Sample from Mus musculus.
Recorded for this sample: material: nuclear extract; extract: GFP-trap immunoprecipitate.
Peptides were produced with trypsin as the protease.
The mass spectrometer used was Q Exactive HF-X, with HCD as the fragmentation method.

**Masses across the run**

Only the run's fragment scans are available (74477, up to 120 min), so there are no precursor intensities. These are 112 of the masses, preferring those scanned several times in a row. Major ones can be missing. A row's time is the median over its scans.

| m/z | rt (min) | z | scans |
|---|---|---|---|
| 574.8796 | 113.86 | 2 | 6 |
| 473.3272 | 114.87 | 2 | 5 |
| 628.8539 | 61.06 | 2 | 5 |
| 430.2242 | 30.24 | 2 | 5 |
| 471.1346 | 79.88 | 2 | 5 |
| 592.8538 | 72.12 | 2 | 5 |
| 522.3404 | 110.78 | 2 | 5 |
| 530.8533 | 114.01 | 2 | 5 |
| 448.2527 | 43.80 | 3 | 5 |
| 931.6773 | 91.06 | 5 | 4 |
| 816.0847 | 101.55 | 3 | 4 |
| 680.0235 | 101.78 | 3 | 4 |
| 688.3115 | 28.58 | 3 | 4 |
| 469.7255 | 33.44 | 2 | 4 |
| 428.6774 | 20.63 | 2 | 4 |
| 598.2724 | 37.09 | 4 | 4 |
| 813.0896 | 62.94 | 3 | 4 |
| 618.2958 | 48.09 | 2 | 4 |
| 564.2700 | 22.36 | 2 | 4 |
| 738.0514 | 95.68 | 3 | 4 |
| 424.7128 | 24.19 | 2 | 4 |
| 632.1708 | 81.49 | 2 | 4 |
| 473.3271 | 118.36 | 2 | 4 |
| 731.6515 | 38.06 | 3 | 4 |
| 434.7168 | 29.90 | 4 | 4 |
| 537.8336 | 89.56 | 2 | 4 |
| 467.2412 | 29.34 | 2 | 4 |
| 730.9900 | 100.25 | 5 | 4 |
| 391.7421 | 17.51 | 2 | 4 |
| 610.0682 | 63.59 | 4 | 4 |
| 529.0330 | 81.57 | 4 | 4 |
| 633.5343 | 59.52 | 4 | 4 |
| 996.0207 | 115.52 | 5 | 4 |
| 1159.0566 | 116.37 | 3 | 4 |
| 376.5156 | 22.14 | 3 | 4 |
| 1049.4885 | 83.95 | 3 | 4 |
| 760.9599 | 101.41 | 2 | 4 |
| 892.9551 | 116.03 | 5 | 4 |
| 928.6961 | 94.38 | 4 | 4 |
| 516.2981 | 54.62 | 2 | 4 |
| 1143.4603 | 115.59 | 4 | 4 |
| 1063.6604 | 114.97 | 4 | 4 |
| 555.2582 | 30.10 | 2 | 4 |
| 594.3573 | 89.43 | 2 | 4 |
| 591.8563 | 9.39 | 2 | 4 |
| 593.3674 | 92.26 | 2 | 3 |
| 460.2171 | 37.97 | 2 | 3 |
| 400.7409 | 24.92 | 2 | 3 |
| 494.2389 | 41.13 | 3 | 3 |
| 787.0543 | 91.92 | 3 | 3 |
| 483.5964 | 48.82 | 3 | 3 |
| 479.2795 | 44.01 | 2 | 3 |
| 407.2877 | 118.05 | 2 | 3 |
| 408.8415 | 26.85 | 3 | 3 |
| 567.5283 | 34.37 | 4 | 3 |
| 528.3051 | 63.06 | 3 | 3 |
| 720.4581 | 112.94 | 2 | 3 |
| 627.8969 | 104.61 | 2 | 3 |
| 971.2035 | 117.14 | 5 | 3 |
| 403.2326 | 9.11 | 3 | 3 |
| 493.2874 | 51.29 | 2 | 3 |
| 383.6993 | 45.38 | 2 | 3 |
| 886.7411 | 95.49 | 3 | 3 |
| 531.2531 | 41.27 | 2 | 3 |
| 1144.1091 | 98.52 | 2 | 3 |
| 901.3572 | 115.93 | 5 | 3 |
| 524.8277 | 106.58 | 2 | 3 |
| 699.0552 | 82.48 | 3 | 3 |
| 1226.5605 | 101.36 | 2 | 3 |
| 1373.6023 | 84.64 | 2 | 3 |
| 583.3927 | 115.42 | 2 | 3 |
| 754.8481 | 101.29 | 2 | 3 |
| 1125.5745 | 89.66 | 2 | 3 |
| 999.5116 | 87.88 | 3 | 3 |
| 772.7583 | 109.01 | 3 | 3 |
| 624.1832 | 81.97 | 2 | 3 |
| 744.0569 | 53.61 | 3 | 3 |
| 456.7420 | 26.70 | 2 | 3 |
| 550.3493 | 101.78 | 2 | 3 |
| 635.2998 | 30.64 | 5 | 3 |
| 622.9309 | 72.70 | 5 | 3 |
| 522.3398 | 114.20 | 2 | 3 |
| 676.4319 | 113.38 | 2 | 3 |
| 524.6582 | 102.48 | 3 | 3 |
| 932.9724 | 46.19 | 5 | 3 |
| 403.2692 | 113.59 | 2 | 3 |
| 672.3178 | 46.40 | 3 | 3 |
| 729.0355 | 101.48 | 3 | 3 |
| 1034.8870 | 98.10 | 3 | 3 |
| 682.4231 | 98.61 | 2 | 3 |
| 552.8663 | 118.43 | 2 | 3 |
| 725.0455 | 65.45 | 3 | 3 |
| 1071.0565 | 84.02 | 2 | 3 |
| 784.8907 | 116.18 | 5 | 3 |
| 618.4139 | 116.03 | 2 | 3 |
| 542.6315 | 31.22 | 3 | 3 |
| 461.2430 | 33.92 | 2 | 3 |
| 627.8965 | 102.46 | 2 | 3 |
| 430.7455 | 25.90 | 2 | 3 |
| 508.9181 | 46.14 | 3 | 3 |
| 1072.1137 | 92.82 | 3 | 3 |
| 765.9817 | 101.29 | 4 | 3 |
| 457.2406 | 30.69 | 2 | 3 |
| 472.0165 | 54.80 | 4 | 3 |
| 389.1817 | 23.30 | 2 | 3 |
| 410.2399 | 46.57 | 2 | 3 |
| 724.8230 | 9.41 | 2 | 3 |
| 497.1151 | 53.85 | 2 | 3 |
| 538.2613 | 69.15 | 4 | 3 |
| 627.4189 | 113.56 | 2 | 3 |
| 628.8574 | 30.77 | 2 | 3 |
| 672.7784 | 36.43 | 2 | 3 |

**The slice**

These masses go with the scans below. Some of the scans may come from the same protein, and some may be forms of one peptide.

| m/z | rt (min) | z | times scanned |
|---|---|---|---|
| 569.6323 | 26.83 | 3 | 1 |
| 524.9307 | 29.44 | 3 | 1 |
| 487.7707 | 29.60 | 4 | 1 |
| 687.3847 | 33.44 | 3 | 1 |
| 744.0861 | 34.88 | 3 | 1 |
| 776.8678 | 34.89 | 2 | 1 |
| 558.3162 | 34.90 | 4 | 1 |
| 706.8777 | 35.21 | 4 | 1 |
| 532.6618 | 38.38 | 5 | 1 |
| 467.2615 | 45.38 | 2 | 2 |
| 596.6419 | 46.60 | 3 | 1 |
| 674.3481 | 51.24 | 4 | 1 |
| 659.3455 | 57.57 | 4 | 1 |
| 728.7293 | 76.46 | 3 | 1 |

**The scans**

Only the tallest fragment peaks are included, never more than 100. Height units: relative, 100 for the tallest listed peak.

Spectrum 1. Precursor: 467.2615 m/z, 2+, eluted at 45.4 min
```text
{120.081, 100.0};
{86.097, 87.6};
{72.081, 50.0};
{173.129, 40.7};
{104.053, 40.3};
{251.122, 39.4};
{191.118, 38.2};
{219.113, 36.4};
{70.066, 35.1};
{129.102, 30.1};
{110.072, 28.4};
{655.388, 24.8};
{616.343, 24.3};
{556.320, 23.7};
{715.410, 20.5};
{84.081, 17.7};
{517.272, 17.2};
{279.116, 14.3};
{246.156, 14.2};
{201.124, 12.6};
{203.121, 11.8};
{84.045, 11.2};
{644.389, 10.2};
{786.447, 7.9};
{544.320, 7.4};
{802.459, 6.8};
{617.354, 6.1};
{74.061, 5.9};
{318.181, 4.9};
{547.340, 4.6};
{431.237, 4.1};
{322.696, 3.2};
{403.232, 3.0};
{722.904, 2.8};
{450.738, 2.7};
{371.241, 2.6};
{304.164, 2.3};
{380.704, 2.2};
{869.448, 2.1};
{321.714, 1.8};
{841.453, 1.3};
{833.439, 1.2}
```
Identified fragments: 304.164 (y2), 403.232 (y3), 517.272 (y4), 616.343 (y5), 715.410 (y6), 786.447 (y7), 219.113 (b2), 318.181 (b3), 191.118 (a2), 72.081 (imm. V), 84.045 (imm. E-H2O), 120.081 (imm. F)
Top hit: FAVVNVER - very strong, 99%
From: Deoxynucleotidyltransferase terminal-interacting protein 2 (Dnttip2, Q8R2M2)

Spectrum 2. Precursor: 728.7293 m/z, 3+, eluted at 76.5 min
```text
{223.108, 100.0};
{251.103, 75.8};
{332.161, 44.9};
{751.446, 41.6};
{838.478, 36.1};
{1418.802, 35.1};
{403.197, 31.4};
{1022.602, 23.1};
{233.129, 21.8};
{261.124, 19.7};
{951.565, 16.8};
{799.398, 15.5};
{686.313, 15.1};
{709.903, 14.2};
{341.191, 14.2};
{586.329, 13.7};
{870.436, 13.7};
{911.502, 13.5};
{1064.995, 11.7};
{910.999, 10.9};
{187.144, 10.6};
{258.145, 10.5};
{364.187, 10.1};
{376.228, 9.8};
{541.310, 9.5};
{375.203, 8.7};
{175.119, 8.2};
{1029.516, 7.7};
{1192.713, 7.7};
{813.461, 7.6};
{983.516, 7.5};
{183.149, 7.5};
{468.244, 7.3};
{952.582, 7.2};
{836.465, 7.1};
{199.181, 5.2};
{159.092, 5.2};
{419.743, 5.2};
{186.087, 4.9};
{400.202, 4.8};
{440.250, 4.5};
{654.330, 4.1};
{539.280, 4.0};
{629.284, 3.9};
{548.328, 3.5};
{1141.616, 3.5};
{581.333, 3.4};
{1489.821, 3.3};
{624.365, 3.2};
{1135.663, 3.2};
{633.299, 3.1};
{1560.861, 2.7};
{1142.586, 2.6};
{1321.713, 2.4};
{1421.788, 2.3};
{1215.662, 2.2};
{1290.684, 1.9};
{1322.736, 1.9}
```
Identified fragments: 341.191 (y3), 541.310 (y5), 751.446 (y7), 376.228 (y7^2+), 838.478 (y8), 419.743 (y8^2+), 951.565 (y9), 1022.602 (y10), 1192.713 (y12), 1418.802 (y14), 709.903 (y14^2+), 1489.821 (y15), 1560.861 (y16), 910.999 (y18^2+), 251.103 (b2), 364.187 (b3), 223.108 (a2), 233.129 (int PY-CO), 261.124 (int PY), 332.161 (int PYA), 403.197 (int PYAA), 468.244 (int PEGIA), 581.333 (int PEGIAL), 911.502 (y18^2+ M+1)
Top hit: SYLPYAAPEGIALSPLSLHGK - very strong, 99%
From: BCL-6 corepressor (Bcor, Q8CGN4)

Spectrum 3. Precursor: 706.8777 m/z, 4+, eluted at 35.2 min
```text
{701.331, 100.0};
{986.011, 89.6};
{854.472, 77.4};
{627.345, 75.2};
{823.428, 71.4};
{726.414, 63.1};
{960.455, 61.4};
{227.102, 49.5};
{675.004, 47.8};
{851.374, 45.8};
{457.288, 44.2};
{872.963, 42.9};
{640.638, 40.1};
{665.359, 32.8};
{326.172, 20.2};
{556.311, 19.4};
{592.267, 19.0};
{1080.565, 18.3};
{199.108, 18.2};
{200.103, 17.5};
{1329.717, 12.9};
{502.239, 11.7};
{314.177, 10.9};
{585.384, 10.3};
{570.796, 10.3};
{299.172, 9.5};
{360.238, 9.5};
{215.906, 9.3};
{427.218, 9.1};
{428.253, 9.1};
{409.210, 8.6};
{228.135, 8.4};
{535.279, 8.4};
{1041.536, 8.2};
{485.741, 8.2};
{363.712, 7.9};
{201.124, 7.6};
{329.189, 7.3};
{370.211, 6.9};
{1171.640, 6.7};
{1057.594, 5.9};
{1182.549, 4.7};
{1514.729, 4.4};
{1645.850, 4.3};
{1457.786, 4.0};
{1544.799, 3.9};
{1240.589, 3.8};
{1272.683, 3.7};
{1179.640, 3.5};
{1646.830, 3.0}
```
Identified fragments: 360.238 (y3), 457.288 (y4), 585.384 (y5), 1057.594 (y9), 1171.640 (y10), 1272.683 (y11), 1329.717 (y12), 665.359 (y12^2+), 1457.786 (y13), 1544.799 (y14), 1645.850 (y15), 823.428 (y15^2+), 872.963 (y16^2+), 986.011 (y18^2+), 428.253 (b4), 556.311 (b5), 627.345 (b6), 314.177 (b6^2+), 726.414 (b7), 363.712 (b7^2+), 854.472 (b8), 1080.565 (b10), 1179.640 (b11), 1041.536 (y19-NH3^2+), 199.108 (int PE-CO), 200.103 (int AQ), 201.124 (int VT), 227.102 (int PE), 228.135 (int VQ), 299.172 (int VAQ), 326.172 (int PEV), 370.211 (int VAQA), 427.218 (int PEVT)
Top hit: KEVAQAVQPEVTSQGTNITEEKPGRK - very strong, 99%
From: BCL-6 corepressor (Bcor, Q8CGN4)

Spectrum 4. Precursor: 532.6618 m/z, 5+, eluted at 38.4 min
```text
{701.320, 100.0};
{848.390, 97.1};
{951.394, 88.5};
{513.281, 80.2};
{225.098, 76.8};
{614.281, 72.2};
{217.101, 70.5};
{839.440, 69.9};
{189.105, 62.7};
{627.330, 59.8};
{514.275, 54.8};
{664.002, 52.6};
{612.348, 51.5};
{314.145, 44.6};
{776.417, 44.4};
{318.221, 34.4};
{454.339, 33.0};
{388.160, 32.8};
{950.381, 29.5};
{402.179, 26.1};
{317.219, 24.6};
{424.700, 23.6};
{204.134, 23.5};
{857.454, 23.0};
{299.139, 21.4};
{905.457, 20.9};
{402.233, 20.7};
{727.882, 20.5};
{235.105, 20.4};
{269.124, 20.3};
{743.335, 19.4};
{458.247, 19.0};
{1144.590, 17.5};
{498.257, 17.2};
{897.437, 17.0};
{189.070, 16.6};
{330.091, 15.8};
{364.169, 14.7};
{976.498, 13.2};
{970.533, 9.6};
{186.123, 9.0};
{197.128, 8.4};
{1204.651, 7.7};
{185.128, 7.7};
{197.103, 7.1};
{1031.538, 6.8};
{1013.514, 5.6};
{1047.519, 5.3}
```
Identified fragments: 857.454 (y7), 970.533 (y8), 1204.651 (y10), 727.882 (y12^2+), 897.437 (y15^2+), 664.002 (y17^3+), 189.070 (b2), 402.179 (b4), 839.440 (y7-H2O)
Top hit: MGVNPGNPVDSHSYPHIQNSKQPR - strong, 90%
From: BCL-6 corepressor (Bcor, Q8CGN4)
Likely also present: KLLVPAAEGEDSLKK (3+, m/z 533.31): 454.339 (b4), 776.417 (y7), 905.457 (y8), 976.498 (y9), 1144.590 (y11)

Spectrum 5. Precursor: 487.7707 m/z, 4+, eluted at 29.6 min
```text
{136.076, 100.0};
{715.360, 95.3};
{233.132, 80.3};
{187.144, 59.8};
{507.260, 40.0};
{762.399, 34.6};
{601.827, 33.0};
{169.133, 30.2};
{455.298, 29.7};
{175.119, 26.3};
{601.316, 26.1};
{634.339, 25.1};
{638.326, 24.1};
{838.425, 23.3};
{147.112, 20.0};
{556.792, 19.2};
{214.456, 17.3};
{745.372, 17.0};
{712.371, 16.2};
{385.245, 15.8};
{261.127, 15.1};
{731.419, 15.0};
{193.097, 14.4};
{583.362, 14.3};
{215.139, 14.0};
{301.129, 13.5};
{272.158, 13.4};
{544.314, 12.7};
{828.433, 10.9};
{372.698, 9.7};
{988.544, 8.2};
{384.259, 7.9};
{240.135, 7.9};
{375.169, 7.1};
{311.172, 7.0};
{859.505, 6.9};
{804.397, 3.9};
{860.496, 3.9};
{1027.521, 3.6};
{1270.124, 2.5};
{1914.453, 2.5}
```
Identified fragments: 147.112 (y1), 731.419 (y6), 859.505 (y7), 988.544 (y8), 544.314 (y9^2+), 601.827 (y10^2+), 384.259 (b4), 455.298 (b5), 583.362 (b7), 601.316 (b17^3+), 136.076 (imm. Y)
Top hit: KALAAAGYDVEKNNSRIK - very strong, 99%
From: Histone H1.3 (H1-3, P43277) (or a close relative)

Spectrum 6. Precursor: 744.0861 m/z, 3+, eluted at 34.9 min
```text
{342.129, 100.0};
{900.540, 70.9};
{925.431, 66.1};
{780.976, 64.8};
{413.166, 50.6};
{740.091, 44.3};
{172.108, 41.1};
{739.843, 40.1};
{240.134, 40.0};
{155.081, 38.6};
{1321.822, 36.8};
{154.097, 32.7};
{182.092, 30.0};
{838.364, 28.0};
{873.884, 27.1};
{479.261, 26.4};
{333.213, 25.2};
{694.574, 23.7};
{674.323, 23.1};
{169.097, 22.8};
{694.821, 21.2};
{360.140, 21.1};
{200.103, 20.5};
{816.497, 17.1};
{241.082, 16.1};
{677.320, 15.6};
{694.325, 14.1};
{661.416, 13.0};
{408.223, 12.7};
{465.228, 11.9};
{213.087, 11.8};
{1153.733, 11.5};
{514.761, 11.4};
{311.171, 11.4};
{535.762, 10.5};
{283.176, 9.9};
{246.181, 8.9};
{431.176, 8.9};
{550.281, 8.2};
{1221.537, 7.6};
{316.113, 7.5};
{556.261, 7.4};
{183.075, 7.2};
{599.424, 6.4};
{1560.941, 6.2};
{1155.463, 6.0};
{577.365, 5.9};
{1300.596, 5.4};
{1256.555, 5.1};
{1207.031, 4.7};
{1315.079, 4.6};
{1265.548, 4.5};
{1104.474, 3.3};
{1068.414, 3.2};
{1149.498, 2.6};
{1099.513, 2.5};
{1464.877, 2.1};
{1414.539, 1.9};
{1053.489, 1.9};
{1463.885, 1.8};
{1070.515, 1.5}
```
Identified fragments: 599.424 (y5), 1153.733 (y10), 577.365 (y10^2+), 1321.822 (y12), 661.416 (y12^2+), 1463.885 (y14), 1560.941 (y15), 780.976 (y15^2+), 816.497 (y16^2+), 900.540 (y18^2+), 360.140 (b3), 431.176 (b4), 241.082 (b2-H2O), 342.129 (b3-H2O), 413.166 (b4-H2O), 240.134 (int APA), 311.171 (int APAA), 408.223 (int PAAPA), 479.261 (int PAAPAA), 1464.877 (y14 M+1)
Top hit: [Acetyl]-SETAPAAPAAPAPVEKTPVKKK - strong, 90%
From: Histone H1.3 (H1-3, P43277)

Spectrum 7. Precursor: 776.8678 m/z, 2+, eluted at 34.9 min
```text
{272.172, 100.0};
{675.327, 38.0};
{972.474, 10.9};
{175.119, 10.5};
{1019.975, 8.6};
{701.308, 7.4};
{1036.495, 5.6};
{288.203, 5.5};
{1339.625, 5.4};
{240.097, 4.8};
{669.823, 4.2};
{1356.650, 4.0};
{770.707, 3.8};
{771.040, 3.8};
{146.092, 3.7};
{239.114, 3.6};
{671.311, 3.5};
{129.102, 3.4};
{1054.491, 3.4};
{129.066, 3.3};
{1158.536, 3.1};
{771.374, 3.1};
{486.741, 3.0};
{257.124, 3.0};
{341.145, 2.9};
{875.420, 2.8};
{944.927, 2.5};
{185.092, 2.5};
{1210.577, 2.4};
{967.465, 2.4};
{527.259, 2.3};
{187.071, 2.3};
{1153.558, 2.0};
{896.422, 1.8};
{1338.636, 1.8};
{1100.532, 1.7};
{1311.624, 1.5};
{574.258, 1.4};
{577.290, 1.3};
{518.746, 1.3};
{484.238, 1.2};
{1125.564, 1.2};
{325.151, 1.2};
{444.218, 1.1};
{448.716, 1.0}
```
Identified fragments: -
Top hit: none found
Several fragments fit a peptide of similar m/z: QQTSSRPQASVGEPSSSGLGDPR (3+, m/z 776.71): 175.119 (y1), 257.124 (b2), 272.172 (y2), 444.218 (y4), 875.420 (y9), 972.474 (y10), 1158.536 (y12), 1356.650 (b13)

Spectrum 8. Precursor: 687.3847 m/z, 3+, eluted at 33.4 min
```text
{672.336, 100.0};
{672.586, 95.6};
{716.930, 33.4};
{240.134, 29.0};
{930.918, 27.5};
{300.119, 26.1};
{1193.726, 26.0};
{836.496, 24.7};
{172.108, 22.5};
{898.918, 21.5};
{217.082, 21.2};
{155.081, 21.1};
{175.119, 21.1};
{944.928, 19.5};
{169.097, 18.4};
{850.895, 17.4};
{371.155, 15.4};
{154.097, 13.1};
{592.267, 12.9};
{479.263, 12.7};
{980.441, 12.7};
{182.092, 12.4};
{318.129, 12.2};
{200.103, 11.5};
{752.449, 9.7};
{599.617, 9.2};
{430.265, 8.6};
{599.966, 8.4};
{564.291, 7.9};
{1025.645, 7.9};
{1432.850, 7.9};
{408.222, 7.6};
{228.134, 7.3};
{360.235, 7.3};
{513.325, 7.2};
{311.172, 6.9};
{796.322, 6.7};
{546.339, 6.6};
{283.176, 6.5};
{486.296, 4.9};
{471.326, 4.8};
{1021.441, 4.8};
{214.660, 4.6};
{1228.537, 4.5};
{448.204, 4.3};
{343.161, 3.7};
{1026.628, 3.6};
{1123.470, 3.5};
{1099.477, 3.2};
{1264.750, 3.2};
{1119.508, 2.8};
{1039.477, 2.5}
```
Identified fragments: 471.326 (y4), 1025.645 (y9), 513.325 (y9^2+), 1193.726 (y11), 1264.750 (y12), 1432.850 (y14), 716.930 (y14^2+), 752.449 (y15^2+), 836.496 (y17^2+), 217.082 (b2), 318.129 (b3), 300.119 (b3-H2O), 371.155 (b4-H2O), 240.134 (int APA), 311.172 (int APAA), 408.222 (int PAAPA), 479.263 (int PAAPAA)
Top hit: SETAPAAPAAPAPVEKTPVKK - strong, 90%
From: Histone H1.3 (H1-3, P43277)

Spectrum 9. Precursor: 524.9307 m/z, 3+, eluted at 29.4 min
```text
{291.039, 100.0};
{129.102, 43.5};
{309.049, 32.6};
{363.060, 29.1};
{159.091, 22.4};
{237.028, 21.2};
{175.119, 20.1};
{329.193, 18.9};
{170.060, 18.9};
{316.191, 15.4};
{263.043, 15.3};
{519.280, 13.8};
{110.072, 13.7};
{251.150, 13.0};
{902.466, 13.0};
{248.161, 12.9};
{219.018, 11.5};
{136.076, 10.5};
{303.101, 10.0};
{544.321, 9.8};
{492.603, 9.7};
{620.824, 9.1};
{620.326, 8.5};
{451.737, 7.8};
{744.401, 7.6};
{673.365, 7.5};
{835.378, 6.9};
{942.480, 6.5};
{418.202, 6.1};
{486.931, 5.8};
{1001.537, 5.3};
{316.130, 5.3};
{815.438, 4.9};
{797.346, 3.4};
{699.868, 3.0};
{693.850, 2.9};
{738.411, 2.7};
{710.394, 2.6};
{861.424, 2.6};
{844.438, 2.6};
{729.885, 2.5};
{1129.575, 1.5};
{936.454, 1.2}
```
Identified fragments: 175.119 (y1), 329.193 (y3), 544.321 (y5), 673.365 (y6), 744.401 (y7), 815.438 (y8), 902.466 (y9), 451.737 (y9^2+), 1001.537 (y10), 693.850 (y13^2+), 316.130 (b2), 620.326 (y12-H2O^2+), 620.824 (y12-NH3^2+), 159.091 (imm. W)
Top hit: WEQQVSAAESKPGR - very strong, 99%
From: BCL-6 corepressor (Bcor, Q8CGN4)

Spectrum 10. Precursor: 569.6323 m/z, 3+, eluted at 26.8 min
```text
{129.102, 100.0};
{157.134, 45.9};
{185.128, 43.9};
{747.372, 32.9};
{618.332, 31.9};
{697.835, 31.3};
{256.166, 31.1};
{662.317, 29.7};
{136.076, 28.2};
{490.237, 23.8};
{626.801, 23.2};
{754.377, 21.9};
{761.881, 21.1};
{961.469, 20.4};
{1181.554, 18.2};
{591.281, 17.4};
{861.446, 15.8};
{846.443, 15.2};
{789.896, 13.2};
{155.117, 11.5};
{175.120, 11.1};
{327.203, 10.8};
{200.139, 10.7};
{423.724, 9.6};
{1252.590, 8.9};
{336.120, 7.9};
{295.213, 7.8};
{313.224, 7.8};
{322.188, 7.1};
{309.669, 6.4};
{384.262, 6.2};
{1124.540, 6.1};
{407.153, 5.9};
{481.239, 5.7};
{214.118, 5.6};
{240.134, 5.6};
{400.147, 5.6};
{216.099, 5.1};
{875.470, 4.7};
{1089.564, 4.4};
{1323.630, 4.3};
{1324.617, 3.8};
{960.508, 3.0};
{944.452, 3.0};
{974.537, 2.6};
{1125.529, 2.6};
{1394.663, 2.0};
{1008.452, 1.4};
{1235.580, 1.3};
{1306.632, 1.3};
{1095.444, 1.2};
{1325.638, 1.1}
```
Compared with scan 5, this peptide measures about 241.18 Da lighter. The peaks in common include that scan's b4. Shifted by that mass, divided by the ion's charge: that scan's y6 to 490.237 (y4 here), y7 to 618.332 (y5 here), y8 to 747.372 (y6 here), y9^2+ to 423.724 (y7^2+ here), y10^2+ to 481.239 (y8^2+ here).
Identified fragments: 175.120 (y1), 490.237 (y4), 618.332 (y5), 309.669 (y5^2+), 747.372 (y6), 846.443 (y7), 423.724 (y7^2+), 961.469 (y8), 481.239 (y8^2+), 1124.540 (y9), 1181.554 (y10), 591.281 (y10^2+), 1252.590 (y11), 626.801 (y11^2+), 1323.630 (y12), 662.317 (y12^2+), 1394.663 (y13), 697.835 (y13^2+), 754.377 (y14^2+), 789.896 (y15^2+), 200.139 (b2), 313.224 (b3), 384.262 (b4), 861.446 (b9), 960.508 (b10), 1089.564 (b11), 295.213 (b3-H2O), 157.134 (int AL-CO), 185.128 (int AL), 214.118 (int AAA), 256.166 (int ALA), 327.203 (int ALAA), 336.120 (int GYD), 407.153 (int AGYD), 136.076 (imm. Y)
Top hit: KALAAAGYDVEKNNSR - very strong, 99%
From: Histone H1.3 (H1-3, P43277) (or a close relative)

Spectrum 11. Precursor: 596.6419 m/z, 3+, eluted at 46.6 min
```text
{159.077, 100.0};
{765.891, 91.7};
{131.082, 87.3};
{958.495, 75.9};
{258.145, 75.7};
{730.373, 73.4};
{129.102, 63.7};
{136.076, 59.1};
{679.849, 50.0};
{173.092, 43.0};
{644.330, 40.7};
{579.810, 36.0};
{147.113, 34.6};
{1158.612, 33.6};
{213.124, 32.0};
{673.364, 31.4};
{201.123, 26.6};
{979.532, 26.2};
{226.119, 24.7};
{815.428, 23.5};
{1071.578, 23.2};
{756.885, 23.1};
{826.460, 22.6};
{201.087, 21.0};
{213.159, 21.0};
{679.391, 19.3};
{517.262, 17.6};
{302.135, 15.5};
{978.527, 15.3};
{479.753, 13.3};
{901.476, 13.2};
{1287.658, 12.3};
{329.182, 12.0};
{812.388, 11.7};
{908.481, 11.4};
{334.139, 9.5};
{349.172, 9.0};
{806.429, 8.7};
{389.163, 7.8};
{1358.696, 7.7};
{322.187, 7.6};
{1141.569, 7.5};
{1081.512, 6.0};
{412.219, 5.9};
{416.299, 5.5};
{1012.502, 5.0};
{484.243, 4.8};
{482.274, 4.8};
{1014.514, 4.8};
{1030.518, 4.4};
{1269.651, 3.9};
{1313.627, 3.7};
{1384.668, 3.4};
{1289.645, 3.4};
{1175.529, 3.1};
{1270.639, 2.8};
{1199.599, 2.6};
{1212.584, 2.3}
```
Identified fragments: 147.113 (y1), 349.172 (y3), 517.262 (y5), 673.364 (y6), 901.476 (y8), 958.495 (y9), 479.753 (y9^2+), 1071.578 (y10), 1158.612 (y11), 579.810 (y11^2+), 1287.658 (y12), 644.330 (y12^2+), 1358.696 (y13), 679.849 (y13^2+), 730.373 (y14^2+), 765.891 (y15^2+), 815.428 (y16^2+), 159.077 (b2), 258.145 (b3), 329.182 (b4), 129.102 (y1-H2O), 1269.651 (y12-H2O), 1270.639 (y12-NH3), 756.885 (y15-H2O^2+), 412.219 (b5-H2O), 131.082 (a2), 173.092 (int AT), 201.087 (int AE), 201.123 (int SL), 302.135 (int TAE), 482.274 (int LDRP)
Top hit: SAVATAESLGLDRPASDK - very strong, 99%
From: BCL-6 corepressor (Bcor, Q8CGN4)

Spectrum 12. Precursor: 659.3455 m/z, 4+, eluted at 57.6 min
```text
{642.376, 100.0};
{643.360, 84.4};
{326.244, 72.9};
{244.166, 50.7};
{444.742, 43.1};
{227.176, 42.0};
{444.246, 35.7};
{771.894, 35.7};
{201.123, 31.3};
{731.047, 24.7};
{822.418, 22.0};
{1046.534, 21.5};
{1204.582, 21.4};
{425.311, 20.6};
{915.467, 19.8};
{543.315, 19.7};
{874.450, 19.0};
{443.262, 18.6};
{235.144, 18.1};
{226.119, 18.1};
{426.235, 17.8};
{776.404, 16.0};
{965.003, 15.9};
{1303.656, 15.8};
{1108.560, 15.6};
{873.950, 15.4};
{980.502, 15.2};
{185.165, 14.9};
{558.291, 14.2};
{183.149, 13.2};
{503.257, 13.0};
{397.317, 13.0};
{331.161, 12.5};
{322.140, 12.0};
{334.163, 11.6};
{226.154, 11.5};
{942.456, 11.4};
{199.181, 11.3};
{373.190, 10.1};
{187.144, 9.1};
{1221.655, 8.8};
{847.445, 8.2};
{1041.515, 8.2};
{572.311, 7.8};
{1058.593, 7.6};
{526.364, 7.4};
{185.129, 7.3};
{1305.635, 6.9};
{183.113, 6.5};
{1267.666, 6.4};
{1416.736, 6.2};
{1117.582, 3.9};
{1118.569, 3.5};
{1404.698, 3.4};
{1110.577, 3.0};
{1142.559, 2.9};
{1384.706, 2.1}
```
Identified fragments: 244.166 (y2), 443.262 (y5), 558.291 (y6), 444.742 (y9^2+), 915.467 (y17^2+), 965.003 (y18^2+), 1046.534 (y19^2+), 731.047 (y20^3+), 331.161 (b3), 444.246 (b4), 543.315 (b5), 873.950 (b15^2+), 226.154 (y2-H2O), 426.235 (b4-H2O), 643.360 (b11-NH3^2+), 226.119 (int GAP), 874.450 (b15^2+ M+1)
Top hit: SDKLVYVDLLREEADTKTDAGAPK - strong, 90%
From: BCL-6 corepressor (Bcor, Q8CGN4)

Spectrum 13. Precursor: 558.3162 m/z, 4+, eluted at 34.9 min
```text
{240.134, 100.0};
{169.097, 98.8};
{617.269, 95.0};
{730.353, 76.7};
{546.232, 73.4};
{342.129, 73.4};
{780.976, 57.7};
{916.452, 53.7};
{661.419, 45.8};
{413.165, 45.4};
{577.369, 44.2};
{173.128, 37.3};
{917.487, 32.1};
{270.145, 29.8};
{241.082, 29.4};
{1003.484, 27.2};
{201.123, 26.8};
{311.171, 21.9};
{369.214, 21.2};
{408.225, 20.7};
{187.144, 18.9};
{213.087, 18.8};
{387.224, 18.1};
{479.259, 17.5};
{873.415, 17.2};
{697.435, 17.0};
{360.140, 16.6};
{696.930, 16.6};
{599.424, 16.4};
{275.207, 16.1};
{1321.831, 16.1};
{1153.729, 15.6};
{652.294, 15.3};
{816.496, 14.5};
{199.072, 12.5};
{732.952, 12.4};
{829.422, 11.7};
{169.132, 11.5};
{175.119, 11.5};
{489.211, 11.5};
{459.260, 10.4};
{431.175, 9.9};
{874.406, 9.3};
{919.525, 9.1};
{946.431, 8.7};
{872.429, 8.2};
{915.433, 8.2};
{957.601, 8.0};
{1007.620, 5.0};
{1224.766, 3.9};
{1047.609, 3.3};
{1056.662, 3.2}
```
Same neutral mass as scan 6, in a different charge state and at about the same time. Recurring here: that scan's b4, y5, y10, y10^2+, y12, y12^2+, y15^2+ and y16^2+.
Identified fragments: 275.207 (y2), 599.424 (y5), 957.601 (y8), 1153.729 (y10), 577.369 (y10^2+), 1224.766 (y11), 1321.831 (y12), 661.419 (y12^2+), 696.930 (y13^2+), 780.976 (y15^2+), 816.496 (y16^2+), 360.140 (b3), 431.175 (b4), 241.082 (b2-H2O), 342.129 (b3-H2O), 413.165 (b4-H2O), 652.294 (b7-H2O), 240.134 (int APA), 270.145 (int TAP), 311.171 (int APAA), 408.225 (int PAAPA), 479.259 (int PAAPAA), 697.435 (y13^2+ M+1)
Top hit: [Acetyl]-SETAPAAPAAPAPVEKTPVKKK - very strong, 99%
From: Histone H1.3 (H1-3, P43277)

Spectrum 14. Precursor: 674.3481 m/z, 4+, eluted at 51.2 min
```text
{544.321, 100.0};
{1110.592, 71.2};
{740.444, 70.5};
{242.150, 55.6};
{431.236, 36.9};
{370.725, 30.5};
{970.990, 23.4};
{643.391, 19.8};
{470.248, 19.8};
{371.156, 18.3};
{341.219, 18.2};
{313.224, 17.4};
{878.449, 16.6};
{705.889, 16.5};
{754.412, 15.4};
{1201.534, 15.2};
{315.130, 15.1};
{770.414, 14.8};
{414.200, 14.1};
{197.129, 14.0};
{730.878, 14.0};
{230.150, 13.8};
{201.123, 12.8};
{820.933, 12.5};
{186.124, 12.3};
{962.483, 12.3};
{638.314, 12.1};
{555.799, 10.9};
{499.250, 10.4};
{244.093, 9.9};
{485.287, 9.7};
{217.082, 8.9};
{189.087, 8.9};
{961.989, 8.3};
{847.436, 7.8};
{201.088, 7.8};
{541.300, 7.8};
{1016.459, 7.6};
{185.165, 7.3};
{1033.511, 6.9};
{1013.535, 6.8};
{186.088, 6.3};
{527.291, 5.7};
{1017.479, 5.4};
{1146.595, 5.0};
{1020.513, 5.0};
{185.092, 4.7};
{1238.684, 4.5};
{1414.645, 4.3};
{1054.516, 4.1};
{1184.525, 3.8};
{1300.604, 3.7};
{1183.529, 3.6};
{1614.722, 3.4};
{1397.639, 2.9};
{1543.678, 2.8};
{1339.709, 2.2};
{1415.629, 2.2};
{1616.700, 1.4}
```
Identified fragments: 431.236 (y3), 544.321 (y4), 643.391 (y5), 740.444 (y6), 370.725 (y6^2+), 1013.535 (y9), 1110.592 (y10), 555.799 (y10^2+), 1238.684 (y11), 705.889 (y13^2+), 770.414 (y14^2+), 820.933 (y15^2+), 878.449 (y16^2+), 970.990 (y18^2+), 1020.513 (y19^2+), 242.150 (b3), 341.219 (b4), 541.300 (b6), 754.412 (b8), 1054.516 (b11), 527.291 (y4-NH3), 961.989 (y18-H2O^2+), 962.483 (y18-NH3^2+), 638.314 (b7-NH3), 313.224 (a4), 185.092 (int PS), 186.088 (int GQ), 189.087 (int DT-CO), 197.129 (int PV), 201.088 (int AE), 217.082 (int DT), 230.150 (int TK), 244.093 (int EN), 315.130 (int AEN), 371.156 (int PSAD), 414.200 (int VAEN)
Top hit: AGLVAENVGQDTEATKPSADPVIQQR - very strong, 99%
From: BCL-6 corepressor (Bcor, Q8CGN4)

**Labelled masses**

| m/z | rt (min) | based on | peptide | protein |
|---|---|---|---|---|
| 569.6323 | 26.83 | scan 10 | KALAAAGYDVEKNNSR | H1-3 (or a close relative) |
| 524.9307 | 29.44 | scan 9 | WEQQVSAAESKPGR | Bcor |
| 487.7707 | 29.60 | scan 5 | KALAAAGYDVEKNNSRIK | H1-3 (or a close relative) |
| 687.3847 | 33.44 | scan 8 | SETAPAAPAAPAPVEKTPVKK | H1-3 |
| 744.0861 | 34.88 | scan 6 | [Acetyl]-SETAPAAPAAPAPVEKTPVKKK | H1-3 |
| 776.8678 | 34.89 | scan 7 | no label | - |
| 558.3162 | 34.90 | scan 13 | [Acetyl]-SETAPAAPAAPAPVEKTPVKKK | H1-3 |
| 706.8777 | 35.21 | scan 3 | KEVAQAVQPEVTSQGTNITEEKPGRK | Bcor |
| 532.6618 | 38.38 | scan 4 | MGVNPGNPVDSHSYPHIQNSKQPR | Bcor |
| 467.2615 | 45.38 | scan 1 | FAVVNVER | Dnttip2 |
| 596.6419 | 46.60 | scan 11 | SAVATAESLGLDRPASDK | Bcor |
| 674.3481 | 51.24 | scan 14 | AGLVAENVGQDTEATKPSADPVIQQR | Bcor |
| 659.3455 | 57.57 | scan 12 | SDKLVYVDLLREEADTKTDAGAPK | Bcor |
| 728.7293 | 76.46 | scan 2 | SYLPYAAPEGIALSPLSLHGK | Bcor |

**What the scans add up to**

- Scans 2, 3, 4, 9, 11, 12 and 14: 7 peptides of BCL-6 corepressor (Bcor, Q8CGN4). These scans cover residues 158-175, 291-314, 657-677, 801-850, 1221-1234 and 1238-1263 of its 1759 residues.
- Scans 5, 6, 8, 10 and 13: 4 peptides of Histone H1.3 (H1-3, P43277). These scans cover residues 2-23 and 65-82 of its 221 residues. 2 of the peptides could also come from a close relative.